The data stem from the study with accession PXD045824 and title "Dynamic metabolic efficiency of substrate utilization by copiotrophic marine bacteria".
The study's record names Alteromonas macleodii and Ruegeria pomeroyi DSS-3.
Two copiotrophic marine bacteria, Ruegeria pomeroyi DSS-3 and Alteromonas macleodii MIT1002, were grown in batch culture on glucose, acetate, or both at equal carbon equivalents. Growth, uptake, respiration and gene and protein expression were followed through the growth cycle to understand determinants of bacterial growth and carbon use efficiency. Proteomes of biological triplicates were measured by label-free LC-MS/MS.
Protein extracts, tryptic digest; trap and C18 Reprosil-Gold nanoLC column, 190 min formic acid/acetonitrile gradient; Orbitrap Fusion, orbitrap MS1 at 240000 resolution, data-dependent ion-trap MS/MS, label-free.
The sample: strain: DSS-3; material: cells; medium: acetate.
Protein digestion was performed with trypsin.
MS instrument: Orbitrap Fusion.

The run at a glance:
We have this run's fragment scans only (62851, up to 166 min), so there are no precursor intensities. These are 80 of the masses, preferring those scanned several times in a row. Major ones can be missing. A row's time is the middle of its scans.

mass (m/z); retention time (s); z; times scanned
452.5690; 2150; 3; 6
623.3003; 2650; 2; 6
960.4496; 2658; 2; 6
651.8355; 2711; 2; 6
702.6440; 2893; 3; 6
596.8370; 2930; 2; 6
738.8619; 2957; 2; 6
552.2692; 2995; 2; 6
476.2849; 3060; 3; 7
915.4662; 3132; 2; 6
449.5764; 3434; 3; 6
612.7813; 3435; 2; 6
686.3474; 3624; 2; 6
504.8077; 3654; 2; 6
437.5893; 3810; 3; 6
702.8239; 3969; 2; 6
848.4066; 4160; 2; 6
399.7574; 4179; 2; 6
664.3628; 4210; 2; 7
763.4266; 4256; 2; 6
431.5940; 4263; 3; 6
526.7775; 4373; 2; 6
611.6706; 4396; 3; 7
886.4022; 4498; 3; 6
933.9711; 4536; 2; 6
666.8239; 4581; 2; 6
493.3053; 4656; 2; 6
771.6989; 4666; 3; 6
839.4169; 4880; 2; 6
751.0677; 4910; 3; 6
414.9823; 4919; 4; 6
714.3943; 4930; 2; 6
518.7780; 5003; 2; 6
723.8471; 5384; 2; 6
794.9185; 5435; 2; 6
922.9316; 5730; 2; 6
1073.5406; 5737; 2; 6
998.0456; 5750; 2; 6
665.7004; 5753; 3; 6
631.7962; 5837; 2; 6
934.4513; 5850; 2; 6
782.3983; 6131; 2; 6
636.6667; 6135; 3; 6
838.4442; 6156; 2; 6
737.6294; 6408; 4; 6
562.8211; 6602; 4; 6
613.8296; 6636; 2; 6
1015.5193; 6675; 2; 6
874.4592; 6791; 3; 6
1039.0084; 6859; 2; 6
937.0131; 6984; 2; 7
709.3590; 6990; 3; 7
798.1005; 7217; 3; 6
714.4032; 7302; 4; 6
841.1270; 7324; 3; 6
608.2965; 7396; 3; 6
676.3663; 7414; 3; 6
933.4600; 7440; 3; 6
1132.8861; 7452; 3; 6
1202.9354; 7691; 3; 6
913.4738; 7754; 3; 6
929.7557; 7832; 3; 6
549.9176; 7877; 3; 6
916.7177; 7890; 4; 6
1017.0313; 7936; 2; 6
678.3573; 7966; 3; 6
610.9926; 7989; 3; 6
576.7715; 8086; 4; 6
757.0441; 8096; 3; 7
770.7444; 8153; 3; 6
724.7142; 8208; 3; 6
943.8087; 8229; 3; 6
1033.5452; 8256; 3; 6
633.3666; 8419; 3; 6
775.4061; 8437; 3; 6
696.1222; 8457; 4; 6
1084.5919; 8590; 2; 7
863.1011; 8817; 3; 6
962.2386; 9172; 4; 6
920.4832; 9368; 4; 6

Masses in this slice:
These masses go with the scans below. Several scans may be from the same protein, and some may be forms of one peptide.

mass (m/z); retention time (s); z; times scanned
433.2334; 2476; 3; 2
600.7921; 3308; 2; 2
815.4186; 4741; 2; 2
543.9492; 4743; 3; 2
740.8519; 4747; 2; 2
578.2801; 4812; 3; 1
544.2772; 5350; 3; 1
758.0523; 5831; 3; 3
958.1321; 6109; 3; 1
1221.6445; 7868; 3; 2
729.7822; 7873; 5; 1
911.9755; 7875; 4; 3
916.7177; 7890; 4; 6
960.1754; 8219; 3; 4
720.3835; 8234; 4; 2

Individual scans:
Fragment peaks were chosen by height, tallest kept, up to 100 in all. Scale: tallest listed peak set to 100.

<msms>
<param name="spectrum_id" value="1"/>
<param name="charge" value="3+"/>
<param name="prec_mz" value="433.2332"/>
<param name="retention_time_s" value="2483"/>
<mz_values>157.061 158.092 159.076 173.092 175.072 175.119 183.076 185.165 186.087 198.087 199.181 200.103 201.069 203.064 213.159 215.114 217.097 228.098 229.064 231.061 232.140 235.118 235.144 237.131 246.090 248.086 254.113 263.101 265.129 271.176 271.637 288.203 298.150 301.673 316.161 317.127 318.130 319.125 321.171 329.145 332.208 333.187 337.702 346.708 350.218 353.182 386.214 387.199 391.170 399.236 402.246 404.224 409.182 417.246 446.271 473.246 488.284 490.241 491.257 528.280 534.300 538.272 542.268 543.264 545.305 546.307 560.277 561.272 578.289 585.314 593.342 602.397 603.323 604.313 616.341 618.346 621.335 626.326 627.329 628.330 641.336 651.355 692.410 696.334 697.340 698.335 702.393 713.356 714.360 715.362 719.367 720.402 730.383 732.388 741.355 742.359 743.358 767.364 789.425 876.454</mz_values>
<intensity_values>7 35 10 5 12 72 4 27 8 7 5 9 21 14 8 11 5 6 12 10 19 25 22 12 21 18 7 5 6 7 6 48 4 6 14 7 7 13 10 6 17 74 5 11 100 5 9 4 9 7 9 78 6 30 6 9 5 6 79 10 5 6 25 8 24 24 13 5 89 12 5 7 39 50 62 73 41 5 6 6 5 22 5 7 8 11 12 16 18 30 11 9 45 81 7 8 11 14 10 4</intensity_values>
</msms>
Proposed peptide: LVHPSSVSSATGR, probability 99%
Annotated peaks: 157.061 SS-18 internal; 158.092 y_1-17; 159.076 SA internal; 173.092 AT internal; 175.072 SS internal; 175.119 y_1; 185.165 a_2; 213.159 b_2; 215.114 y_2-17; 232.140 y_2; 235.118 HP internal; 316.161 y_3-17; 332.208 b_3-18; 333.187 y_3; 350.218 b_3; 386.214 y_4-18; 387.199 y_4-17; 404.224 y_4; 409.182 HPSS internal; 473.246 y_5-18; 491.257 y_5; 534.300 b_5; 543.264 y_11^2; 560.277 y_6-18; 578.289 y_6; 593.342 a_6; 603.323 b_6-18; 621.335 b_6; 692.410 a_7; 702.393 b_7-18; 720.402 b_7; 789.425 b_8-18; 876.454 b_9-18

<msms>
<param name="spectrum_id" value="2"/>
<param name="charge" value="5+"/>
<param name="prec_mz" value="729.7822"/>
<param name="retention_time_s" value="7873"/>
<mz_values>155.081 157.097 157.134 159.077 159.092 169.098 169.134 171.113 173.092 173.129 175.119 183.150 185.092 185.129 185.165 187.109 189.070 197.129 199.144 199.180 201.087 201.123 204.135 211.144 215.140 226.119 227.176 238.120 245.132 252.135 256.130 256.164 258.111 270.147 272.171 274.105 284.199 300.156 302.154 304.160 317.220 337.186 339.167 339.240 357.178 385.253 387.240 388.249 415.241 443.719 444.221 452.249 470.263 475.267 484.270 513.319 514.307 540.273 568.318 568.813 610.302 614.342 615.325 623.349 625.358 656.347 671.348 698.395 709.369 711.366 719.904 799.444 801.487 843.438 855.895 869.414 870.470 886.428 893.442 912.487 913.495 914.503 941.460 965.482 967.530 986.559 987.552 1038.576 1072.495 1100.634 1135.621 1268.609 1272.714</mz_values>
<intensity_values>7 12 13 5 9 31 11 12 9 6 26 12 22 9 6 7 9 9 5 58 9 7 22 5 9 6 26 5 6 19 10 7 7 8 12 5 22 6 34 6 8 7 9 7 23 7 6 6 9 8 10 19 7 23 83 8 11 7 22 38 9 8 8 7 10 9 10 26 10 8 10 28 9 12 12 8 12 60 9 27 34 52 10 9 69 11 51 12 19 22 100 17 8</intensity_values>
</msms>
Proposed peptide: LGLMAQTGDAGGPVIDDQGTVVGMLLPAPATGQQLPR, probability 90%
Annotated peaks: 171.113 b_2; 175.119 y_1; 252.135 PAT-18 internal; 256.164 VVG internal; 270.147 PAT internal; 272.171 y_2; 274.105 TGD internal; 284.199 b_3; 302.154 GLM internal; 337.186 PAPA internal; 385.253 y_3; 387.240 a_4; 415.241 b_4; 475.267 y_9-18^2; 484.270 y_9^2; 513.319 y_4; 568.318 y_11^2; 614.342 b_6; 698.395 y_6; 799.444 y_7; 869.414 b_9-18; 870.470 y_8; 967.530 y_9; 1038.576 y_10; 1072.495 b_12; 1135.621 y_11; 1268.609 b_14

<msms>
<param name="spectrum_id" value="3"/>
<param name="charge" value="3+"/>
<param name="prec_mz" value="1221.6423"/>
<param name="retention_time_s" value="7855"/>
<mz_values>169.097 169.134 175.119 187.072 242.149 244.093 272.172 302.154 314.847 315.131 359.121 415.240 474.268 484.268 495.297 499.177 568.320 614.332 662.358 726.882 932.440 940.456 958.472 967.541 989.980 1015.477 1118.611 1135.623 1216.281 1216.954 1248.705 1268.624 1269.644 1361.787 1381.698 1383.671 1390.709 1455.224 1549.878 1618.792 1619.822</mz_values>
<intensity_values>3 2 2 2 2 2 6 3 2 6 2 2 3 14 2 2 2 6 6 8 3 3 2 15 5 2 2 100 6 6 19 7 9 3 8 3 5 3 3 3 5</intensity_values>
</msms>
Proposed peptide: LGLMAQTGDAGGPVIDDQGTVVGM(+15.99)LLPAPATGQQLPR as its M+2 isotope, probability 85%
Annotated peaks: 169.097 PA internal; 175.119 y_1; 187.072 DA internal; 242.149 QL internal; 244.093 DQ internal; 272.172 y_2; 302.154 GLM internal; 359.121 DDQ internal; 415.240 b_4; 484.268 y_9^2; 568.320 y_11^2; 614.332 b_6; 940.456 b_10-18; 958.472 b_10; 967.541 y_9; 1015.477 b_11; 1118.611 y_11-17; 1135.623 y_11; 1248.705 y_12; 1268.624 b_14; 1361.787 y_13; 1381.698 b_15

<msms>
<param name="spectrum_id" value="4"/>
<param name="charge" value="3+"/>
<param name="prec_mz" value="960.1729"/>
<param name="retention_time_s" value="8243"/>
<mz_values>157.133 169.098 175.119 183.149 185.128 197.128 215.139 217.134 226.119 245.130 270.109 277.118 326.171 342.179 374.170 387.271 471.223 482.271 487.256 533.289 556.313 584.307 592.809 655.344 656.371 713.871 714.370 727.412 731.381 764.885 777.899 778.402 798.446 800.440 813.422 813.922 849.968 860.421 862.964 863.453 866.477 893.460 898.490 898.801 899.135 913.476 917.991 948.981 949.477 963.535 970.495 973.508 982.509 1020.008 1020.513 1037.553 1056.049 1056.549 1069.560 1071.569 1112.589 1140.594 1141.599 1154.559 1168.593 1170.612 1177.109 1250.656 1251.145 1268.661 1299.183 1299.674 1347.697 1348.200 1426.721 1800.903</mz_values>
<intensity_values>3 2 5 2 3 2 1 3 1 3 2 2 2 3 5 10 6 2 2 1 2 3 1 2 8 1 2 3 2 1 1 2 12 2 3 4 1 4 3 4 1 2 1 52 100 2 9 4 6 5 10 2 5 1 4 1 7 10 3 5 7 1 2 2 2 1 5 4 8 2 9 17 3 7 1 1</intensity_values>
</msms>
Proposed peptide: IAPPFELFEPARLEQAVGDAAPGDVLR, probability 99%
Annotated peaks: 157.133 a_2; 175.119 y_1; 185.128 b_2; 226.119 APG internal; 270.109 PGD internal; 342.179 PPF internal; 374.170 PFE internal; 387.271 y_3; 471.223 PPFE internal; 487.256 PFEL internal; 584.307 PPFEL internal; 655.344 b_6; 656.371 y_6; 727.412 y_7; 798.446 y_8; 898.801 y_25^3; 899.135 y_25^3 M+1; 913.476 y_9; 917.991 y_18^2; 970.495 y_10; 973.508 y_19-18^2; 982.509 y_19^2; 1056.049 y_20^2; 1056.549 y_20^2 M+1; 1069.560 y_11; 1112.589 y_21^2; 1140.594 y_12; 1141.599 b_10; 1168.593 y_22-17^2; 1177.109 y_22^2; 1250.656 y_23^2; 1268.661 y_13; 1299.183 y_24^2; 1299.674 y_24^2 M+1; 1347.697 y_25^2; 1348.200 y_25^2 M+1

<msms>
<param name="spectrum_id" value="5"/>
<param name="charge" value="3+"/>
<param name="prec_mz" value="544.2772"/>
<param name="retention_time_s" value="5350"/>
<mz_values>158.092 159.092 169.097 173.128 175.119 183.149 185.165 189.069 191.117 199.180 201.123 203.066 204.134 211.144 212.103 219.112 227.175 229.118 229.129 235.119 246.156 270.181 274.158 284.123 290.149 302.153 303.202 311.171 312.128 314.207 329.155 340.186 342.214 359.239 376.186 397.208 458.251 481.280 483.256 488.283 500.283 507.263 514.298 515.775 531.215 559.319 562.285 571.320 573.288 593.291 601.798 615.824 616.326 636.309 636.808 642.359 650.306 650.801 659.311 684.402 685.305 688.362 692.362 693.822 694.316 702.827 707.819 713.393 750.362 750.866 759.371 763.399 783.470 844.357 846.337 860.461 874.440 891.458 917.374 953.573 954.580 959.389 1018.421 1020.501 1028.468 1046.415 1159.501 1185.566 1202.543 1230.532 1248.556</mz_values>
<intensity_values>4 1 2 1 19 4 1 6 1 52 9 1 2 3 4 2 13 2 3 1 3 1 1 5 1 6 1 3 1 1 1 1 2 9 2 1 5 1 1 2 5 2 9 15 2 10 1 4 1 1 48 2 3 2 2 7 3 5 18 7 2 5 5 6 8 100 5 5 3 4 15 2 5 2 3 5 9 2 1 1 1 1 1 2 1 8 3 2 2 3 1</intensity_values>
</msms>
Proposed peptide: LLSN(+0.98)GDRWEAEIAR, probability 99%
Annotated peaks: 158.092 y_1-17; 159.092 Imm-W; 173.128 LS-28 internal; 175.119 y_1; 199.180 a_2; 201.123 LS internal; 203.066 SN(+0.98) internal; 227.175 b_2; 229.129 y_2-17; 246.156 y_2; 314.207 b_3; 329.155 GDR internal; 342.214 y_3-17; 359.239 y_3; 488.283 y_4; 507.263 y_8-17^2; 515.775 y_8^2; 559.319 y_5; 573.288 y_9^2; 593.291 y_10-17^2; 601.798 y_10^2; 650.306 y_11-18^2; 650.801 y_11-17^2; 659.311 y_11^2; 688.362 y_6; 693.822 y_12-18^2; 694.316 y_12-17^2; 702.827 y_12^2; 750.362 y_13-18^2; 750.866 y_13-18^2 M+1; 759.371 y_13^2; 874.440 y_7; 1185.566 y_10-17

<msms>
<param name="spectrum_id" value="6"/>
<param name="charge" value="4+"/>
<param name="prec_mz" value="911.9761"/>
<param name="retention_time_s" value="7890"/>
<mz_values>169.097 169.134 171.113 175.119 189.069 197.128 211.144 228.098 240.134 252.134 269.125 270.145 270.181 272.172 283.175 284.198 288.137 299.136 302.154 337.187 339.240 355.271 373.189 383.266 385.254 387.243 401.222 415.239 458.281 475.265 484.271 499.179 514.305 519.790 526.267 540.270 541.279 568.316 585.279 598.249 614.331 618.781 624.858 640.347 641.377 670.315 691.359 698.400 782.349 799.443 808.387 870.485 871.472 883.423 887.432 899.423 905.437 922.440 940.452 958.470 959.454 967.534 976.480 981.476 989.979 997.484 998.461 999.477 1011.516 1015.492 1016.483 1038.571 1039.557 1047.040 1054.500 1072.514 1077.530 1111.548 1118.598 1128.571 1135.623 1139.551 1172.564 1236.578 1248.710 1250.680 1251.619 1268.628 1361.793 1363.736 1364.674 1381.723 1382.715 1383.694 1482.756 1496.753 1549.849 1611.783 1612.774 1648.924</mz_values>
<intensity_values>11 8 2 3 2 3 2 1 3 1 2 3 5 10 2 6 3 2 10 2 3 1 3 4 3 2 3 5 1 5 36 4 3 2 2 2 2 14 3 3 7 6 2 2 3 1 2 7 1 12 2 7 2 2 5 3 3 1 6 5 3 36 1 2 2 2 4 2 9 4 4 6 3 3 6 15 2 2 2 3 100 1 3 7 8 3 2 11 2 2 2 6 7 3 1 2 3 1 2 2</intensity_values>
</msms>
The same neutral mass as scan 2, in a different charge state and at about the same time. Shared peaks include scan 2's y_6, y_7, y_8, y_9, y_9^2, y_10, y_11 and y_11^2.
Proposed peptide: LGLMAQTGDAGGPVIDDQGTVVGMLLPAPATGQQLPR, probability 99%
Annotated peaks: 169.097 PA internal; 169.134 PV-28 internal; 171.113 b_2; 175.119 y_1; 189.069 GM internal; 197.128 PV internal; 211.144 LP internal; 240.134 APA internal; 252.134 PAT-18 internal; 270.145 PAT internal; 272.172 y_2; 284.198 b_3; 288.137 VGM internal; 302.154 GLM internal; 337.187 PAPA internal; 373.189 GLMA internal; 385.254 y_3; 387.243 a_4; 401.222 VGML internal; 415.239 b_4; 475.265 y_9-18^2; 484.271 y_9^2; 519.790 y_10^2; 540.270 PVIDD internal; 568.316 y_11^2; 614.331 b_6; 624.858 y_12^2; 641.377 y_5; 698.400 y_6; 799.443 y_7; 870.485 y_8; 887.432 b_9; 940.452 b_10-18; 958.470 b_10; 967.534 y_9; 997.484 b_11-18; 998.461 b_11-17; 1015.492 b_11; 1038.571 y_10; 1054.500 b_12-18; 1072.514 b_12; 1118.598 y_11-17; 1135.623 y_11; 1248.710 y_12; 1251.619 b_14-17; 1268.628 b_14; 1361.793 y_13; 1381.723 b_15; 1382.715 b_15 M+1; 1496.753 b_16; 1549.849 y_15; 1611.783 b_17; 1648.924 y_16

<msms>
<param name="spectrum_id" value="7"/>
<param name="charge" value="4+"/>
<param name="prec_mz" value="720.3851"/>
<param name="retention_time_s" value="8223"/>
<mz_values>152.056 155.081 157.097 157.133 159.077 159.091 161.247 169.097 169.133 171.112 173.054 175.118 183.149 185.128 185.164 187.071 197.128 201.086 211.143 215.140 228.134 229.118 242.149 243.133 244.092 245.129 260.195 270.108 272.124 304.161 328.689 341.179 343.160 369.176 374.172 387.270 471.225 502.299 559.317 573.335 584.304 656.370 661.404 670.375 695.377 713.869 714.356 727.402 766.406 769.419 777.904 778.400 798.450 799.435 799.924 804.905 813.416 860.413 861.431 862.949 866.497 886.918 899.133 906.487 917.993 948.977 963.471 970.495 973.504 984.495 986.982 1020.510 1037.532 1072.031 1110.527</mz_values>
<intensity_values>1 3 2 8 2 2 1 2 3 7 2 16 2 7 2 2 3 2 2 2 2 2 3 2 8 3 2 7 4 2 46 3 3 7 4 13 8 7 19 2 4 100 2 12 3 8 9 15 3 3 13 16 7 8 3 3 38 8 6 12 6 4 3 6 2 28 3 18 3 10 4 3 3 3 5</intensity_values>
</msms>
The same neutral mass as scan 4, at another charge and at about the same time. The peaks in common include scan 4's b_2, y_1, y_3, y_6, y_7, y_8, y_10 and y_18^2.
Proposed peptide: IAPPFELFEPARLEQAVGDAAPGDVLR, probability 90%
Annotated peaks: 155.081 PG internal; 157.097 VG internal; 157.133 a_2; 159.077 DA-28 internal; 169.097 AP internal; 171.112 AV internal; 173.054 GD internal; 175.118 y_1; 185.128 b_2; 187.071 DA internal; 215.140 EL-28 internal; 228.134 AVG internal; 243.133 EL internal; 244.092 GDA internal; 245.129 PF internal; 270.108 PGD internal; 272.124 VGD internal; 328.689 y_6^2; 343.160 AVGD internal; 369.176 PGDV internal; 374.172 PFE internal; 387.270 y_3; 471.225 PPFE internal; 502.299 y_4; 559.317 y_5; 584.304 PPFEL internal; 656.370 y_6; 695.377 PARLEQ internal; 727.402 y_7; 798.450 y_8; 917.993 y_18^2; 970.495 y_10; 973.504 y_19-18^2

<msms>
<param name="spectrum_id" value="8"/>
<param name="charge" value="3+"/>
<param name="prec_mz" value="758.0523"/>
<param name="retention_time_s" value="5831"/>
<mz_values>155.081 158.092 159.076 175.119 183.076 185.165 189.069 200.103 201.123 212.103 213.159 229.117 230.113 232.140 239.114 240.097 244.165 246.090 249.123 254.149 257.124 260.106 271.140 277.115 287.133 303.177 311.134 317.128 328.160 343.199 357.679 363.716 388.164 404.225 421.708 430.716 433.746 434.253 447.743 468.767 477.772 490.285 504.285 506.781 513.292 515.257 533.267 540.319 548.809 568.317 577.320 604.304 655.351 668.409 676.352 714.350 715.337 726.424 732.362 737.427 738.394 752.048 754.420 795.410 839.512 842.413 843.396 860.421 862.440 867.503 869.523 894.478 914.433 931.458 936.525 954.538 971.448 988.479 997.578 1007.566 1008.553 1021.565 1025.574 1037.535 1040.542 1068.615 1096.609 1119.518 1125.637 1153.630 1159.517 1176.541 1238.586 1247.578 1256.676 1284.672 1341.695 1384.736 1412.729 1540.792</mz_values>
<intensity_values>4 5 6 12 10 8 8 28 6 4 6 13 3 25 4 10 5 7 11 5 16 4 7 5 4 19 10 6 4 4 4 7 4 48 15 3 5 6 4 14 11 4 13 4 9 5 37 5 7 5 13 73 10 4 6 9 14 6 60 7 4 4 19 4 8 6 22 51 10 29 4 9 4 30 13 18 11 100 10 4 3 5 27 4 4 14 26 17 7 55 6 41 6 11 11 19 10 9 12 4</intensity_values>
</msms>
Proposed peptide: AQALRDVLSAAGMGAQQAETAGR, probability 99%
Annotated peaks: 158.092 y_1-17; 159.076 SA internal; 175.119 y_1; 183.076 b_2-17; 185.165 VL-28 internal; 189.069 GM internal; 200.103 b_2; 201.123 LS internal; 212.103 SAA-18 internal; 213.159 VL internal; 230.113 SAA internal; 232.140 y_2; 246.090 GMG internal; 257.124 QQ internal; 260.106 AGM internal; 271.140 b_3; 287.133 SAAG internal; 303.177 y_3; 317.128 AGMG internal; 328.160 AQQ internal; 343.199 LSAA internal; 357.679 y_7-18^2; 388.164 MGAQ internal; 404.225 y_4; 421.708 y_8-18^2; 430.716 y_8^2; 434.253 b_8^2; 468.767 b_9-18^2; 477.772 b_9^2; 504.285 b_10-18^2; 513.292 b_10^2; 515.257 y_5-18; 533.267 y_5; 540.319 b_5; 548.809 b_11^2; 568.317 b_12-18^2; 577.320 b_12^2; 604.304 y_6; 655.351 b_6; 714.350 y_7-18; 715.337 y_7-17; 726.424 a_7; 732.362 y_7; 752.048 parent-18^3; 754.420 b_7; 839.512 a_8; 842.413 y_8-18; 843.396 y_8-17; 860.421 y_8; 867.503 b_8; 914.433 y_9-17; 931.458 y_9; 936.525 b_9-18; 954.538 b_9; 971.448 y_10-17; 988.479 y_10; 997.578 a_10; 1007.566 b_10-18; 1008.553 b_10-17; 1025.574 b_10; 1068.615 a_11; 1096.609 b_11; 1119.518 y_11; 1125.637 a_12; 1153.630 b_12; 1159.517 y_12-17; 1176.541 y_12; 1247.578 y_13; 1256.676 a_13; 1284.672 b_13; 1341.695 b_14; 1384.736 a_15; 1412.729 b_15; 1540.792 b_16

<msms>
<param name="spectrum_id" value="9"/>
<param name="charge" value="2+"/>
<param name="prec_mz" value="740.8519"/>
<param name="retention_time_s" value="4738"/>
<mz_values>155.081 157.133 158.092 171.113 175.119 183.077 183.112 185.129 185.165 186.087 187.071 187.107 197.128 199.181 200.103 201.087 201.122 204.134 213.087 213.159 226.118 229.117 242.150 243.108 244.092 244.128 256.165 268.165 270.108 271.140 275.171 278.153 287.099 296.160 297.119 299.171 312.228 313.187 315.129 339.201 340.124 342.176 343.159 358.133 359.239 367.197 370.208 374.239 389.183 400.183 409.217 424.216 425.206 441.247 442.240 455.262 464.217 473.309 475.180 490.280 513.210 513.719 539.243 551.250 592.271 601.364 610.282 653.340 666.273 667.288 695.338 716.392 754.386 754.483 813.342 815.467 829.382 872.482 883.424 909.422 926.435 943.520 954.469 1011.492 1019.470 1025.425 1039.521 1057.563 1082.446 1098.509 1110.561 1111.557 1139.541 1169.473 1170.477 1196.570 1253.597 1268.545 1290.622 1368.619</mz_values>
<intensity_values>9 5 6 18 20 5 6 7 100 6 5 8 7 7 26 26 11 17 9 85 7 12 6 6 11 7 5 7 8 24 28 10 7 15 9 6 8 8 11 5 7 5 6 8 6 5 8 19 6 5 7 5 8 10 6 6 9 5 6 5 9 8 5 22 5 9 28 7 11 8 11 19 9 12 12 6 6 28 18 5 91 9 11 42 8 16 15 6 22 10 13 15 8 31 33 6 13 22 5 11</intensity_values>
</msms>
Proposed peptide: VIVSGPDFDSGEMK, probability 99%
Annotated peaks: 185.165 a_2; 213.159 b_2; 226.118 VSG-18 internal; 244.128 VSG internal; 270.108 GPD internal; 278.153 y_2; 312.228 b_3; 389.183 y_3-18; 464.217 y_4; 475.180 PDFD internal; 551.250 y_5; 666.273 y_6; 813.342 y_7; 1025.425 y_9; 1082.446 y_10; 1169.473 y_11; 1170.477 y_11 M+1; 1268.545 y_12
Apparently also in the isolation window: IDGGGAGAETYMALR, 2+, precursor 741.35. Ions: 175.119 y_1; 229.117 b_2; 343.159 b_4; 359.239 y_3; 400.183 b_5; 490.280 y_4; 653.340 y_5; 754.386 y_6; 954.469 y_8; 1011.492 y_9; 1196.570 y_12; 1253.597 y_13; 1368.619 y_14

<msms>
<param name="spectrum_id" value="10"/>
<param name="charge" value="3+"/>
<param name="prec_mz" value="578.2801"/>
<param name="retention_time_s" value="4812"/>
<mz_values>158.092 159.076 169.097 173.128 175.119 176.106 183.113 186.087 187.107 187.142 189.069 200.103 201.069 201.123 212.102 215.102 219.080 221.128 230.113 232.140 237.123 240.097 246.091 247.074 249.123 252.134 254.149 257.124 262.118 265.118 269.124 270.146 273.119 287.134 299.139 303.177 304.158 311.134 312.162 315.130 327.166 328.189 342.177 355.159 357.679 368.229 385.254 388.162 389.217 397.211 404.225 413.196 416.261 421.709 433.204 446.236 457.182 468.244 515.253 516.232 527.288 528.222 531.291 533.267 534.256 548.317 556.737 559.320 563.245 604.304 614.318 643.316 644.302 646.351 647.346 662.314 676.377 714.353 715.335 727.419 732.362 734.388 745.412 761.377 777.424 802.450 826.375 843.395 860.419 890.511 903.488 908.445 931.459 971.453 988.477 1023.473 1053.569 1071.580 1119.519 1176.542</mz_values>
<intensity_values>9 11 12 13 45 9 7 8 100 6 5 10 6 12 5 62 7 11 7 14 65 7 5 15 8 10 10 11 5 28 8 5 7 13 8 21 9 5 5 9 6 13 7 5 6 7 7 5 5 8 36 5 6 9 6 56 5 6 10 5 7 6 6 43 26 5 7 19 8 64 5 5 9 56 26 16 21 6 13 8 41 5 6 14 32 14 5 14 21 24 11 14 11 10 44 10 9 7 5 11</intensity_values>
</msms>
Against scan 8, this peptide measures about 539.32 Da lighter. Recurring here: that scan's y_5, y_6, y_7, y_8, y_9, y_10, y_11 and y_12. Shifted by that mass: scan 8's b_7 to 215.102 (b_2 here), b_8 to 328.189 (b_3 here), b_12 to 614.318 (b_7 here).
Proposed peptide: DVLSAAGMGAQQAETAGR, probability 99%
Annotated peaks: 158.092 y_1-17; 159.076 SA internal; 173.128 LS-28 internal; 175.119 y_1; 183.113 LS-18 internal; 187.107 a_2; 189.069 GM internal; 200.103 AQ internal; 201.123 LS internal; 212.102 SAA-18 internal; 215.102 b_2; 230.113 SAA internal; 232.140 y_2; 246.091 GMG internal; 257.124 QQ internal; 287.134 SAAG internal; 303.177 y_3; 328.189 b_3; 357.679 y_7-18^2; 388.162 MGAQ internal; 397.211 b_4-18; 404.225 y_4; 421.709 y_8-18^2; 468.244 b_5-18; 515.253 y_5-18; 533.267 y_5; 604.304 y_6; 614.318 b_7; 714.353 y_7-18; 715.335 y_7-17; 732.362 y_7; 843.395 y_8-17; 860.419 y_8; 931.459 y_9; 971.453 y_10-17; 988.477 y_10; 1119.519 y_11; 1176.542 y_12

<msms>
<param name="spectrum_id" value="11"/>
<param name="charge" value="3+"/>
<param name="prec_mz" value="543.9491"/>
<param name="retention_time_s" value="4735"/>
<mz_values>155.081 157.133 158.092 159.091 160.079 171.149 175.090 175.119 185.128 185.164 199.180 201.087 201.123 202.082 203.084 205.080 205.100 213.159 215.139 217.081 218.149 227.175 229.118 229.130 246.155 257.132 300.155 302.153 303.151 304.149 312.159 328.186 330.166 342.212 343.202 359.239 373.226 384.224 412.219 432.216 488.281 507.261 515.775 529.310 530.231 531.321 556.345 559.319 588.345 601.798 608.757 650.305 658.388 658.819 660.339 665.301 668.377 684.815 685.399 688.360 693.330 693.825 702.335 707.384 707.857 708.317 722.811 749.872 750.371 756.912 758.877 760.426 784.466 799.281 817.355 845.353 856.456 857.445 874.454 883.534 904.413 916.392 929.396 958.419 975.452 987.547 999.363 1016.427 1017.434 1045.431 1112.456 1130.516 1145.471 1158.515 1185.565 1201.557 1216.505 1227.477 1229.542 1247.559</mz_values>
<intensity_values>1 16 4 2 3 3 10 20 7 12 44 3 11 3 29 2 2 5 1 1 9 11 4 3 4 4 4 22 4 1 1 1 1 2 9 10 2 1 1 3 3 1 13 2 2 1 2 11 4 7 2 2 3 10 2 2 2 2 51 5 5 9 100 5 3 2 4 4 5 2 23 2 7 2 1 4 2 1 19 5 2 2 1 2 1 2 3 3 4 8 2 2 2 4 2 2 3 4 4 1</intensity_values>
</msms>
Compared with scan 5, the neutral mass is about 0.98 Da lighter. Recurring here: that scan's y_1, y_2, y_3, y_4, y_5, y_6, y_8^2 and y_10^2. Moved by the same mass, divided by the ion's charge: scan 5's y_11^2 to 658.819, y_12^2 to 702.335, y_13^2 to 758.877.
Proposed peptide: LLSNGDRWEAEIAR, probability 99%
Annotated peaks: 157.133 IA-28 internal; 158.092 y_1-17; 159.091 Imm-W; 175.119 y_1; 185.128 IA internal; 199.180 a_2; 201.087 EA internal; 201.123 LS internal; 202.082 SN internal; 227.175 b_2; 229.130 y_2-17; 246.155 y_2; 342.212 y_3-17; 359.239 y_3; 488.281 y_4; 507.261 y_8-17^2; 515.775 y_8^2; 559.319 y_5; 601.798 y_10^2; 650.305 y_11-17^2; 658.819 y_11^2; 688.360 y_6; 693.330 y_12-18^2; 693.825 y_12-17^2; 702.335 y_12^2; 749.872 y_13-18^2; 750.371 y_13-17^2; 758.877 y_13^2; 1185.565 y_10-17

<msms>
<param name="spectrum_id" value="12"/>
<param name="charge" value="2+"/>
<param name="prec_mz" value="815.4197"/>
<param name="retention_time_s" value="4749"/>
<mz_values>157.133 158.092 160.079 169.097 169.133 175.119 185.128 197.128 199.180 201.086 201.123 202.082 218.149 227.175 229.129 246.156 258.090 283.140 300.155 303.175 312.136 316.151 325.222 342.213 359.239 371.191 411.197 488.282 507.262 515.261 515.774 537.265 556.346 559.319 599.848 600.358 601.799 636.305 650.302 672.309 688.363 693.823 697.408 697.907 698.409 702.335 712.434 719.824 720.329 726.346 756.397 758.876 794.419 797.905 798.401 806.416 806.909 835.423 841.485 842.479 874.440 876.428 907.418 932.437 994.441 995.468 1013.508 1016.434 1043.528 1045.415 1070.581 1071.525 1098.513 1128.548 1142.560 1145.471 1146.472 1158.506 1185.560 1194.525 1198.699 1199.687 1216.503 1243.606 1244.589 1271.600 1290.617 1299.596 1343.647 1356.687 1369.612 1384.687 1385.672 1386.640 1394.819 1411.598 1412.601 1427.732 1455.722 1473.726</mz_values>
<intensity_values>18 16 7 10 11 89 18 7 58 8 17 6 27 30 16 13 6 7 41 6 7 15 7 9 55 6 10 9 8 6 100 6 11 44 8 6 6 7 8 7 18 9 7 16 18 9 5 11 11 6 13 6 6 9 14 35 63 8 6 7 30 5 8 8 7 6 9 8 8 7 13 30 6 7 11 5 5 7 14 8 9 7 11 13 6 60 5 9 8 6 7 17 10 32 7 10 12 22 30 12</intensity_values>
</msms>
The same neutral mass as scan 11, at another charge and at about the same time. The peaks in common include scan 11's y_3, y_4, y_5, y_6, y_8^2, y_10^2, y_12^2 and y_13^2.
Proposed peptide: LLSNGDRWEAEIAR, probability 99%
Annotated peaks: 157.133 IA-28 internal; 158.092 y_1-17; 175.119 y_1; 185.128 IA internal; 199.180 a_2; 201.086 EA internal; 201.123 LS internal; 202.082 SN internal; 227.175 b_2; 229.129 y_2-17; 246.156 y_2; 342.213 y_3-17; 359.239 y_3; 488.282 y_4; 507.262 y_8-17^2; 515.774 y_8^2; 559.319 y_5; 601.799 y_10^2; 636.305 b_11^2; 650.302 y_11-17^2; 688.363 y_6; 693.823 y_12-17^2; 702.335 y_12^2; 756.397 b_7; 758.876 y_13^2; 806.416 parent-18^2; 806.909 parent-17^2; 874.440 y_7; 1013.508 y_8-17; 1043.528 a_9; 1071.525 b_9; 1128.548 y_9-17; 1142.560 b_10; 1185.560 y_10-17; 1243.606 a_11; 1271.600 b_11; 1299.596 y_11-17; 1356.687 a_12; 1384.687 b_12; 1386.640 y_12-17; 1427.732 a_13; 1455.722 b_13

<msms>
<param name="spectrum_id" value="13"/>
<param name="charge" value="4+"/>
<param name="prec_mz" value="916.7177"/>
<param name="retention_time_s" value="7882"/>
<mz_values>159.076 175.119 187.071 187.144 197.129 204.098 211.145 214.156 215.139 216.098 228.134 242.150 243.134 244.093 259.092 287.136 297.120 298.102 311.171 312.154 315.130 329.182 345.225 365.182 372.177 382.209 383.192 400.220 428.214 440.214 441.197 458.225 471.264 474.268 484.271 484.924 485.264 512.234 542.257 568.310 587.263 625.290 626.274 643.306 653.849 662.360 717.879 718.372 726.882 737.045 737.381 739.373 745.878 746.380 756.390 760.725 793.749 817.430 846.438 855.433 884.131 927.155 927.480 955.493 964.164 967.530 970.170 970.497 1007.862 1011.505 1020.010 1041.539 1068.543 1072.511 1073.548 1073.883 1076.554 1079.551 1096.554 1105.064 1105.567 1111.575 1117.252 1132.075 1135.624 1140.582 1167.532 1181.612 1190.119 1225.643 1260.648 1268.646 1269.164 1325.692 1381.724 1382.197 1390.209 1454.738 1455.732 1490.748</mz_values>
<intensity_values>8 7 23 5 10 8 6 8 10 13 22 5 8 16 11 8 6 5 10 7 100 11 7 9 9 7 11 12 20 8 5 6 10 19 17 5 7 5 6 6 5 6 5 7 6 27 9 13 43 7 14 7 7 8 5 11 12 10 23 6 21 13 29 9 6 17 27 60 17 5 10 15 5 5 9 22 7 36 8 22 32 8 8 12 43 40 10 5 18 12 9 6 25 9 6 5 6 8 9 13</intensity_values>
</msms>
Proposed peptide: LGLMAQTGDAGGPVIDDQGTVVGM(+15.99)LLPAPATGQQLPR as its M+3 isotope, probability 25%; alternatively LGLMAQTGDAGGPVIDDQ(+0.98)GTVVGM(+15.99)LLPAPATGQQLPR as its M+2 isotope, probability 15%; alternatively ADQINTLEELSAVAGLESLAADEPREPVRDELGR, probability 15%; alternatively ADQINTLEELSAVAGLETVAADEPREPVRDELGR, probability 10%
Annotated peaks, taking the likeliest candidate: 175.119 y_1; 400.220 y_7^2; 484.271 y_9^2; 568.310 y_11^2; 967.530 y_9; 1072.511 b_12; 1132.075 y_22-17^2; 1135.624 y_11; 1140.582 y_22^2; 1268.646 b_14; 1381.724 b_15

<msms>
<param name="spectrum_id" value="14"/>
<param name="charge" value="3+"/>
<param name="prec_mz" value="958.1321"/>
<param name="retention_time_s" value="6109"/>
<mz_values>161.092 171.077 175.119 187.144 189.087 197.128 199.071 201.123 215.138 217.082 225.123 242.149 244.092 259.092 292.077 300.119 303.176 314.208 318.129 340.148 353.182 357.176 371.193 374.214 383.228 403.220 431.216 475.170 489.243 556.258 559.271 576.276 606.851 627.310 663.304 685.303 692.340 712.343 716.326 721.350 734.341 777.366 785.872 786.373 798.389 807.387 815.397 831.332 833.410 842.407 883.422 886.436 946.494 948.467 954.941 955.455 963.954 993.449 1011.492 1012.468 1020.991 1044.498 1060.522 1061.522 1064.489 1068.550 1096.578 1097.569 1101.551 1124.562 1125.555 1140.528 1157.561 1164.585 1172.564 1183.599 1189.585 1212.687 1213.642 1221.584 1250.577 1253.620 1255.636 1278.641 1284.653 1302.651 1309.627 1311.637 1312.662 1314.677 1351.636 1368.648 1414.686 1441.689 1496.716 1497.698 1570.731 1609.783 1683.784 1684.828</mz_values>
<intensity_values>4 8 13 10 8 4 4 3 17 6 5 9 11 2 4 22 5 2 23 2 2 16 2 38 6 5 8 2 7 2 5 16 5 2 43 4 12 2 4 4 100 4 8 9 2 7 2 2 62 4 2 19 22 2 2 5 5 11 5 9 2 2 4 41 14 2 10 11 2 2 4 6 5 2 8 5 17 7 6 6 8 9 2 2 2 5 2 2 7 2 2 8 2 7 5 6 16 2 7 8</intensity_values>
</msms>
Proposed peptide: TSEIQGNRPLSEEELQDLVASSDAGAR, probability 99%
Annotated peaks: 161.092 a_2; 171.077 b_2-18; 175.119 y_1; 189.087 b_2; 199.071 SE-18 internal; 201.123 LS internal; 217.082 SE internal; 242.149 IQ internal; 244.092 QD internal; 259.092 EE internal; 300.119 b_3-18; 303.176 y_3; 318.129 b_3; 353.182 EIQ-18 internal; 357.176 LQD internal; 371.193 EIQ internal; 374.214 y_4; 403.220 a_4; 431.216 b_4; 475.170 SEEE internal; 489.243 y_5; 556.258 PLSEE internal; 559.271 b_5; 576.276 y_6; 663.304 y_7; 685.303 PLSEEE internal; 712.343 b_13-18^2; 716.326 y_8-18; 721.350 b_13^2; 734.341 y_8; 777.366 b_14-17^2; 785.872 b_14^2; 786.373 b_14^2 M+1; 815.397 y_9-18; 833.410 y_9; 842.407 b_15^2; 886.436 b_8; 946.494 y_10; 954.941 b_17-18^2; 963.954 b_17^2; 1011.492 b_18-18^2; 1044.498 y_11-17; 1061.522 y_11; 1096.578 b_10; 1157.561 y_22^2; 1172.564 y_12-17; 1183.599 b_11; 1189.585 y_12; 1221.584 y_23^2; 1284.653 y_13-18; 1302.651 y_13; 1312.662 b_12; 1414.686 y_14-17; 1441.689 b_13; 1570.731 b_14

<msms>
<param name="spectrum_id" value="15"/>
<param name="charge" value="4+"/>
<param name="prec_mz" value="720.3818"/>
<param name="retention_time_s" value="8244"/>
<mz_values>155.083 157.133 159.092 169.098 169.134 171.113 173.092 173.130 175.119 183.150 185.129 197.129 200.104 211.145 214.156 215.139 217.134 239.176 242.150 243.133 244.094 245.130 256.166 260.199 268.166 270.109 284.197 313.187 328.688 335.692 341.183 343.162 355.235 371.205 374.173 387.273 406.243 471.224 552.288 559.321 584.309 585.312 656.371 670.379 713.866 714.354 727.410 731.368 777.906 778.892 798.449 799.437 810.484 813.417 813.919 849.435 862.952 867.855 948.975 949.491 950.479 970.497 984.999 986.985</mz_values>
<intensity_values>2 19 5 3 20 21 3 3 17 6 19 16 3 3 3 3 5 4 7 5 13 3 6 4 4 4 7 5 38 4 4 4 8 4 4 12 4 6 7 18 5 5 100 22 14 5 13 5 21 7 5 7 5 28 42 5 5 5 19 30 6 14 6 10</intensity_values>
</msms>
Same neutral mass as scan 4, in a different charge state and at about the same time. Recurring here: that scan's b_2, y_1, y_3, y_6, y_7, y_8 and y_10.
Proposed peptide: IAPPFELFEPARLEQAVGDAAPGDVLR, probability 90%
Annotated peaks: 157.133 a_2; 175.119 y_1; 185.129 b_2; 244.094 GDA internal; 270.109 PGD internal; 328.688 y_6^2; 343.162 AVGD internal; 374.173 PFE internal; 387.273 y_3; 471.224 PPFE internal; 559.321 y_5; 584.309 PPFEL internal; 656.371 y_6; 727.410 y_7; 798.449 y_8; 970.497 y_10

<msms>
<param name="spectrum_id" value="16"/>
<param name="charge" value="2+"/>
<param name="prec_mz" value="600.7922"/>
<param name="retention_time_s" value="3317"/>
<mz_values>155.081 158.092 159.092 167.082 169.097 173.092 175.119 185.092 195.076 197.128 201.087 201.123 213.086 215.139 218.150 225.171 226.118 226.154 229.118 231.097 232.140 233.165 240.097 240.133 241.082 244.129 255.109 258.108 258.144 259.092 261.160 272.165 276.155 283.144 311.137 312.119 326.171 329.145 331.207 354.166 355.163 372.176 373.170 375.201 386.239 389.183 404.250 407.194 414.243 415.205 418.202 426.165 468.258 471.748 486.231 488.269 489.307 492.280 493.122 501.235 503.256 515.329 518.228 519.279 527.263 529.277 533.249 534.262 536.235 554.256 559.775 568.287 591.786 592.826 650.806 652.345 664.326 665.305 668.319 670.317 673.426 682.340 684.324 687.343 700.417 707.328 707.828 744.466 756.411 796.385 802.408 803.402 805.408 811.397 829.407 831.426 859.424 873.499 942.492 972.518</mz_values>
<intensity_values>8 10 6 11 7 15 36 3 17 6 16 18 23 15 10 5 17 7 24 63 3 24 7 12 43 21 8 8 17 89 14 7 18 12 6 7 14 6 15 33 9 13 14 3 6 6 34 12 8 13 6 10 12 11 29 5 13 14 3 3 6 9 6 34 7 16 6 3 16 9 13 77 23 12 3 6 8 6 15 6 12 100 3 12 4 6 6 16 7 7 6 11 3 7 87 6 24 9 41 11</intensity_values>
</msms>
Proposed peptide: EELFYDKEK, probability 99%
Annotated peaks: 231.097 a_2; 233.165 LF-28 internal; 241.082 b_2-18; 244.129 DK internal; 258.144 y_2-18; 259.092 b_2; 261.160 LF internal; 276.155 y_2; 283.144 FY-28 internal; 311.137 FY internal; 354.166 b_3-18; 355.163 DKE-18 internal; 372.176 b_3; 373.170 DKE internal; 386.239 y_3-18; 404.250 y_3; 407.194 YDK internal; 415.205 y_6^2; 426.165 FYD internal; 471.748 y_7^2; 501.235 b_4-18; 519.279 y_4; 527.263 y_8-18^2; 536.235 YDKE internal; 554.256 FYDK internal; 591.786 parent-18^2; 664.326 y_5-18; 682.340 y_5; 811.397 y_6-18; 829.407 y_6; 942.492 y_7

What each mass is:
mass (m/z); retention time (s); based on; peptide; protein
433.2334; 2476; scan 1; LVHPSSVSSATGR; trkH-2
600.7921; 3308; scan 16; EELFYDKEK; nuoI
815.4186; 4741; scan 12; LLSNGDRWEAEIAR; nuoI
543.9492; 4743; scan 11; LLSNGDRWEAEIAR; nuoI
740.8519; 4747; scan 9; VIVSGPDFDSGEMK; TRAP transporter, 4TM/12TM fusion protein (Q5LRE4)
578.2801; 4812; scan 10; DVLSAAGMGAQQAETAGR; Peptidoglycan binding domain protein (Q5LTQ9)
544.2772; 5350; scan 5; LLSN(+0.98)GDRWEAEIAR; nuoI
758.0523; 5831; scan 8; AQALRDVLSAAGMGAQQAETAGR; Peptidoglycan binding domain protein (Q5LTQ9)
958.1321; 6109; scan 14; TSEIQGNRPLSEEELQDLVASSDAGAR; TRAP transporter, 4TM/12TM fusion protein (Q5LRE4)
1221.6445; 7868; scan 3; LGLMAQTGDAGGPVIDDQGTVVGM(+15.99)LLPAPATGQQLPR as its M+2 isotope; Peptidoglycan binding domain protein (Q5LTQ9)
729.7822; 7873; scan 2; LGLMAQTGDAGGPVIDDQGTVVGMLLPAPATGQQLPR; Peptidoglycan binding domain protein (Q5LTQ9)
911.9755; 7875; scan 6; LGLMAQTGDAGGPVIDDQGTVVGMLLPAPATGQQLPR; Peptidoglycan binding domain protein (Q5LTQ9)
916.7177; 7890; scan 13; LGLMAQTGDAGGPVIDDQGTVVGM(+15.99)LLPAPATGQQLPR as its M+3 isotope (only a guess); Peptidoglycan binding domain protein (Q5LTQ9), if the peptide is right
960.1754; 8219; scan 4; IAPPFELFEPARLEQAVGDAAPGDVLR; TRAP transporter, 4TM/12TM fusion protein (Q5LRE4)
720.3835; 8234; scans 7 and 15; IAPPFELFEPARLEQAVGDAAPGDVLR; TRAP transporter, 4TM/12TM fusion protein (Q5LRE4)

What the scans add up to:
- Scans 2, 3, 6, 8 and 10: 3 peptides of Peptidoglycan binding domain protein (SPO1354, Q5LTQ9). These scans cover residues 552-588 and 596-618 of its 639 residues. Scan 13 may belong here too.
- Scans 4, 7, 9, 14 and 15: 3 peptides of TRAP transporter, 4TM/12TM fusion protein (SPO2186, Q5LRE4). These scans cover residues 2-28 and 728-768 of its 869 residues.
- Scans 5, 11, 12 and 16: 2 peptides of NADH-quinone oxidoreductase subunit I (nuoI, Q5LPS9). These scans cover residues 133-155 of its 164 residues.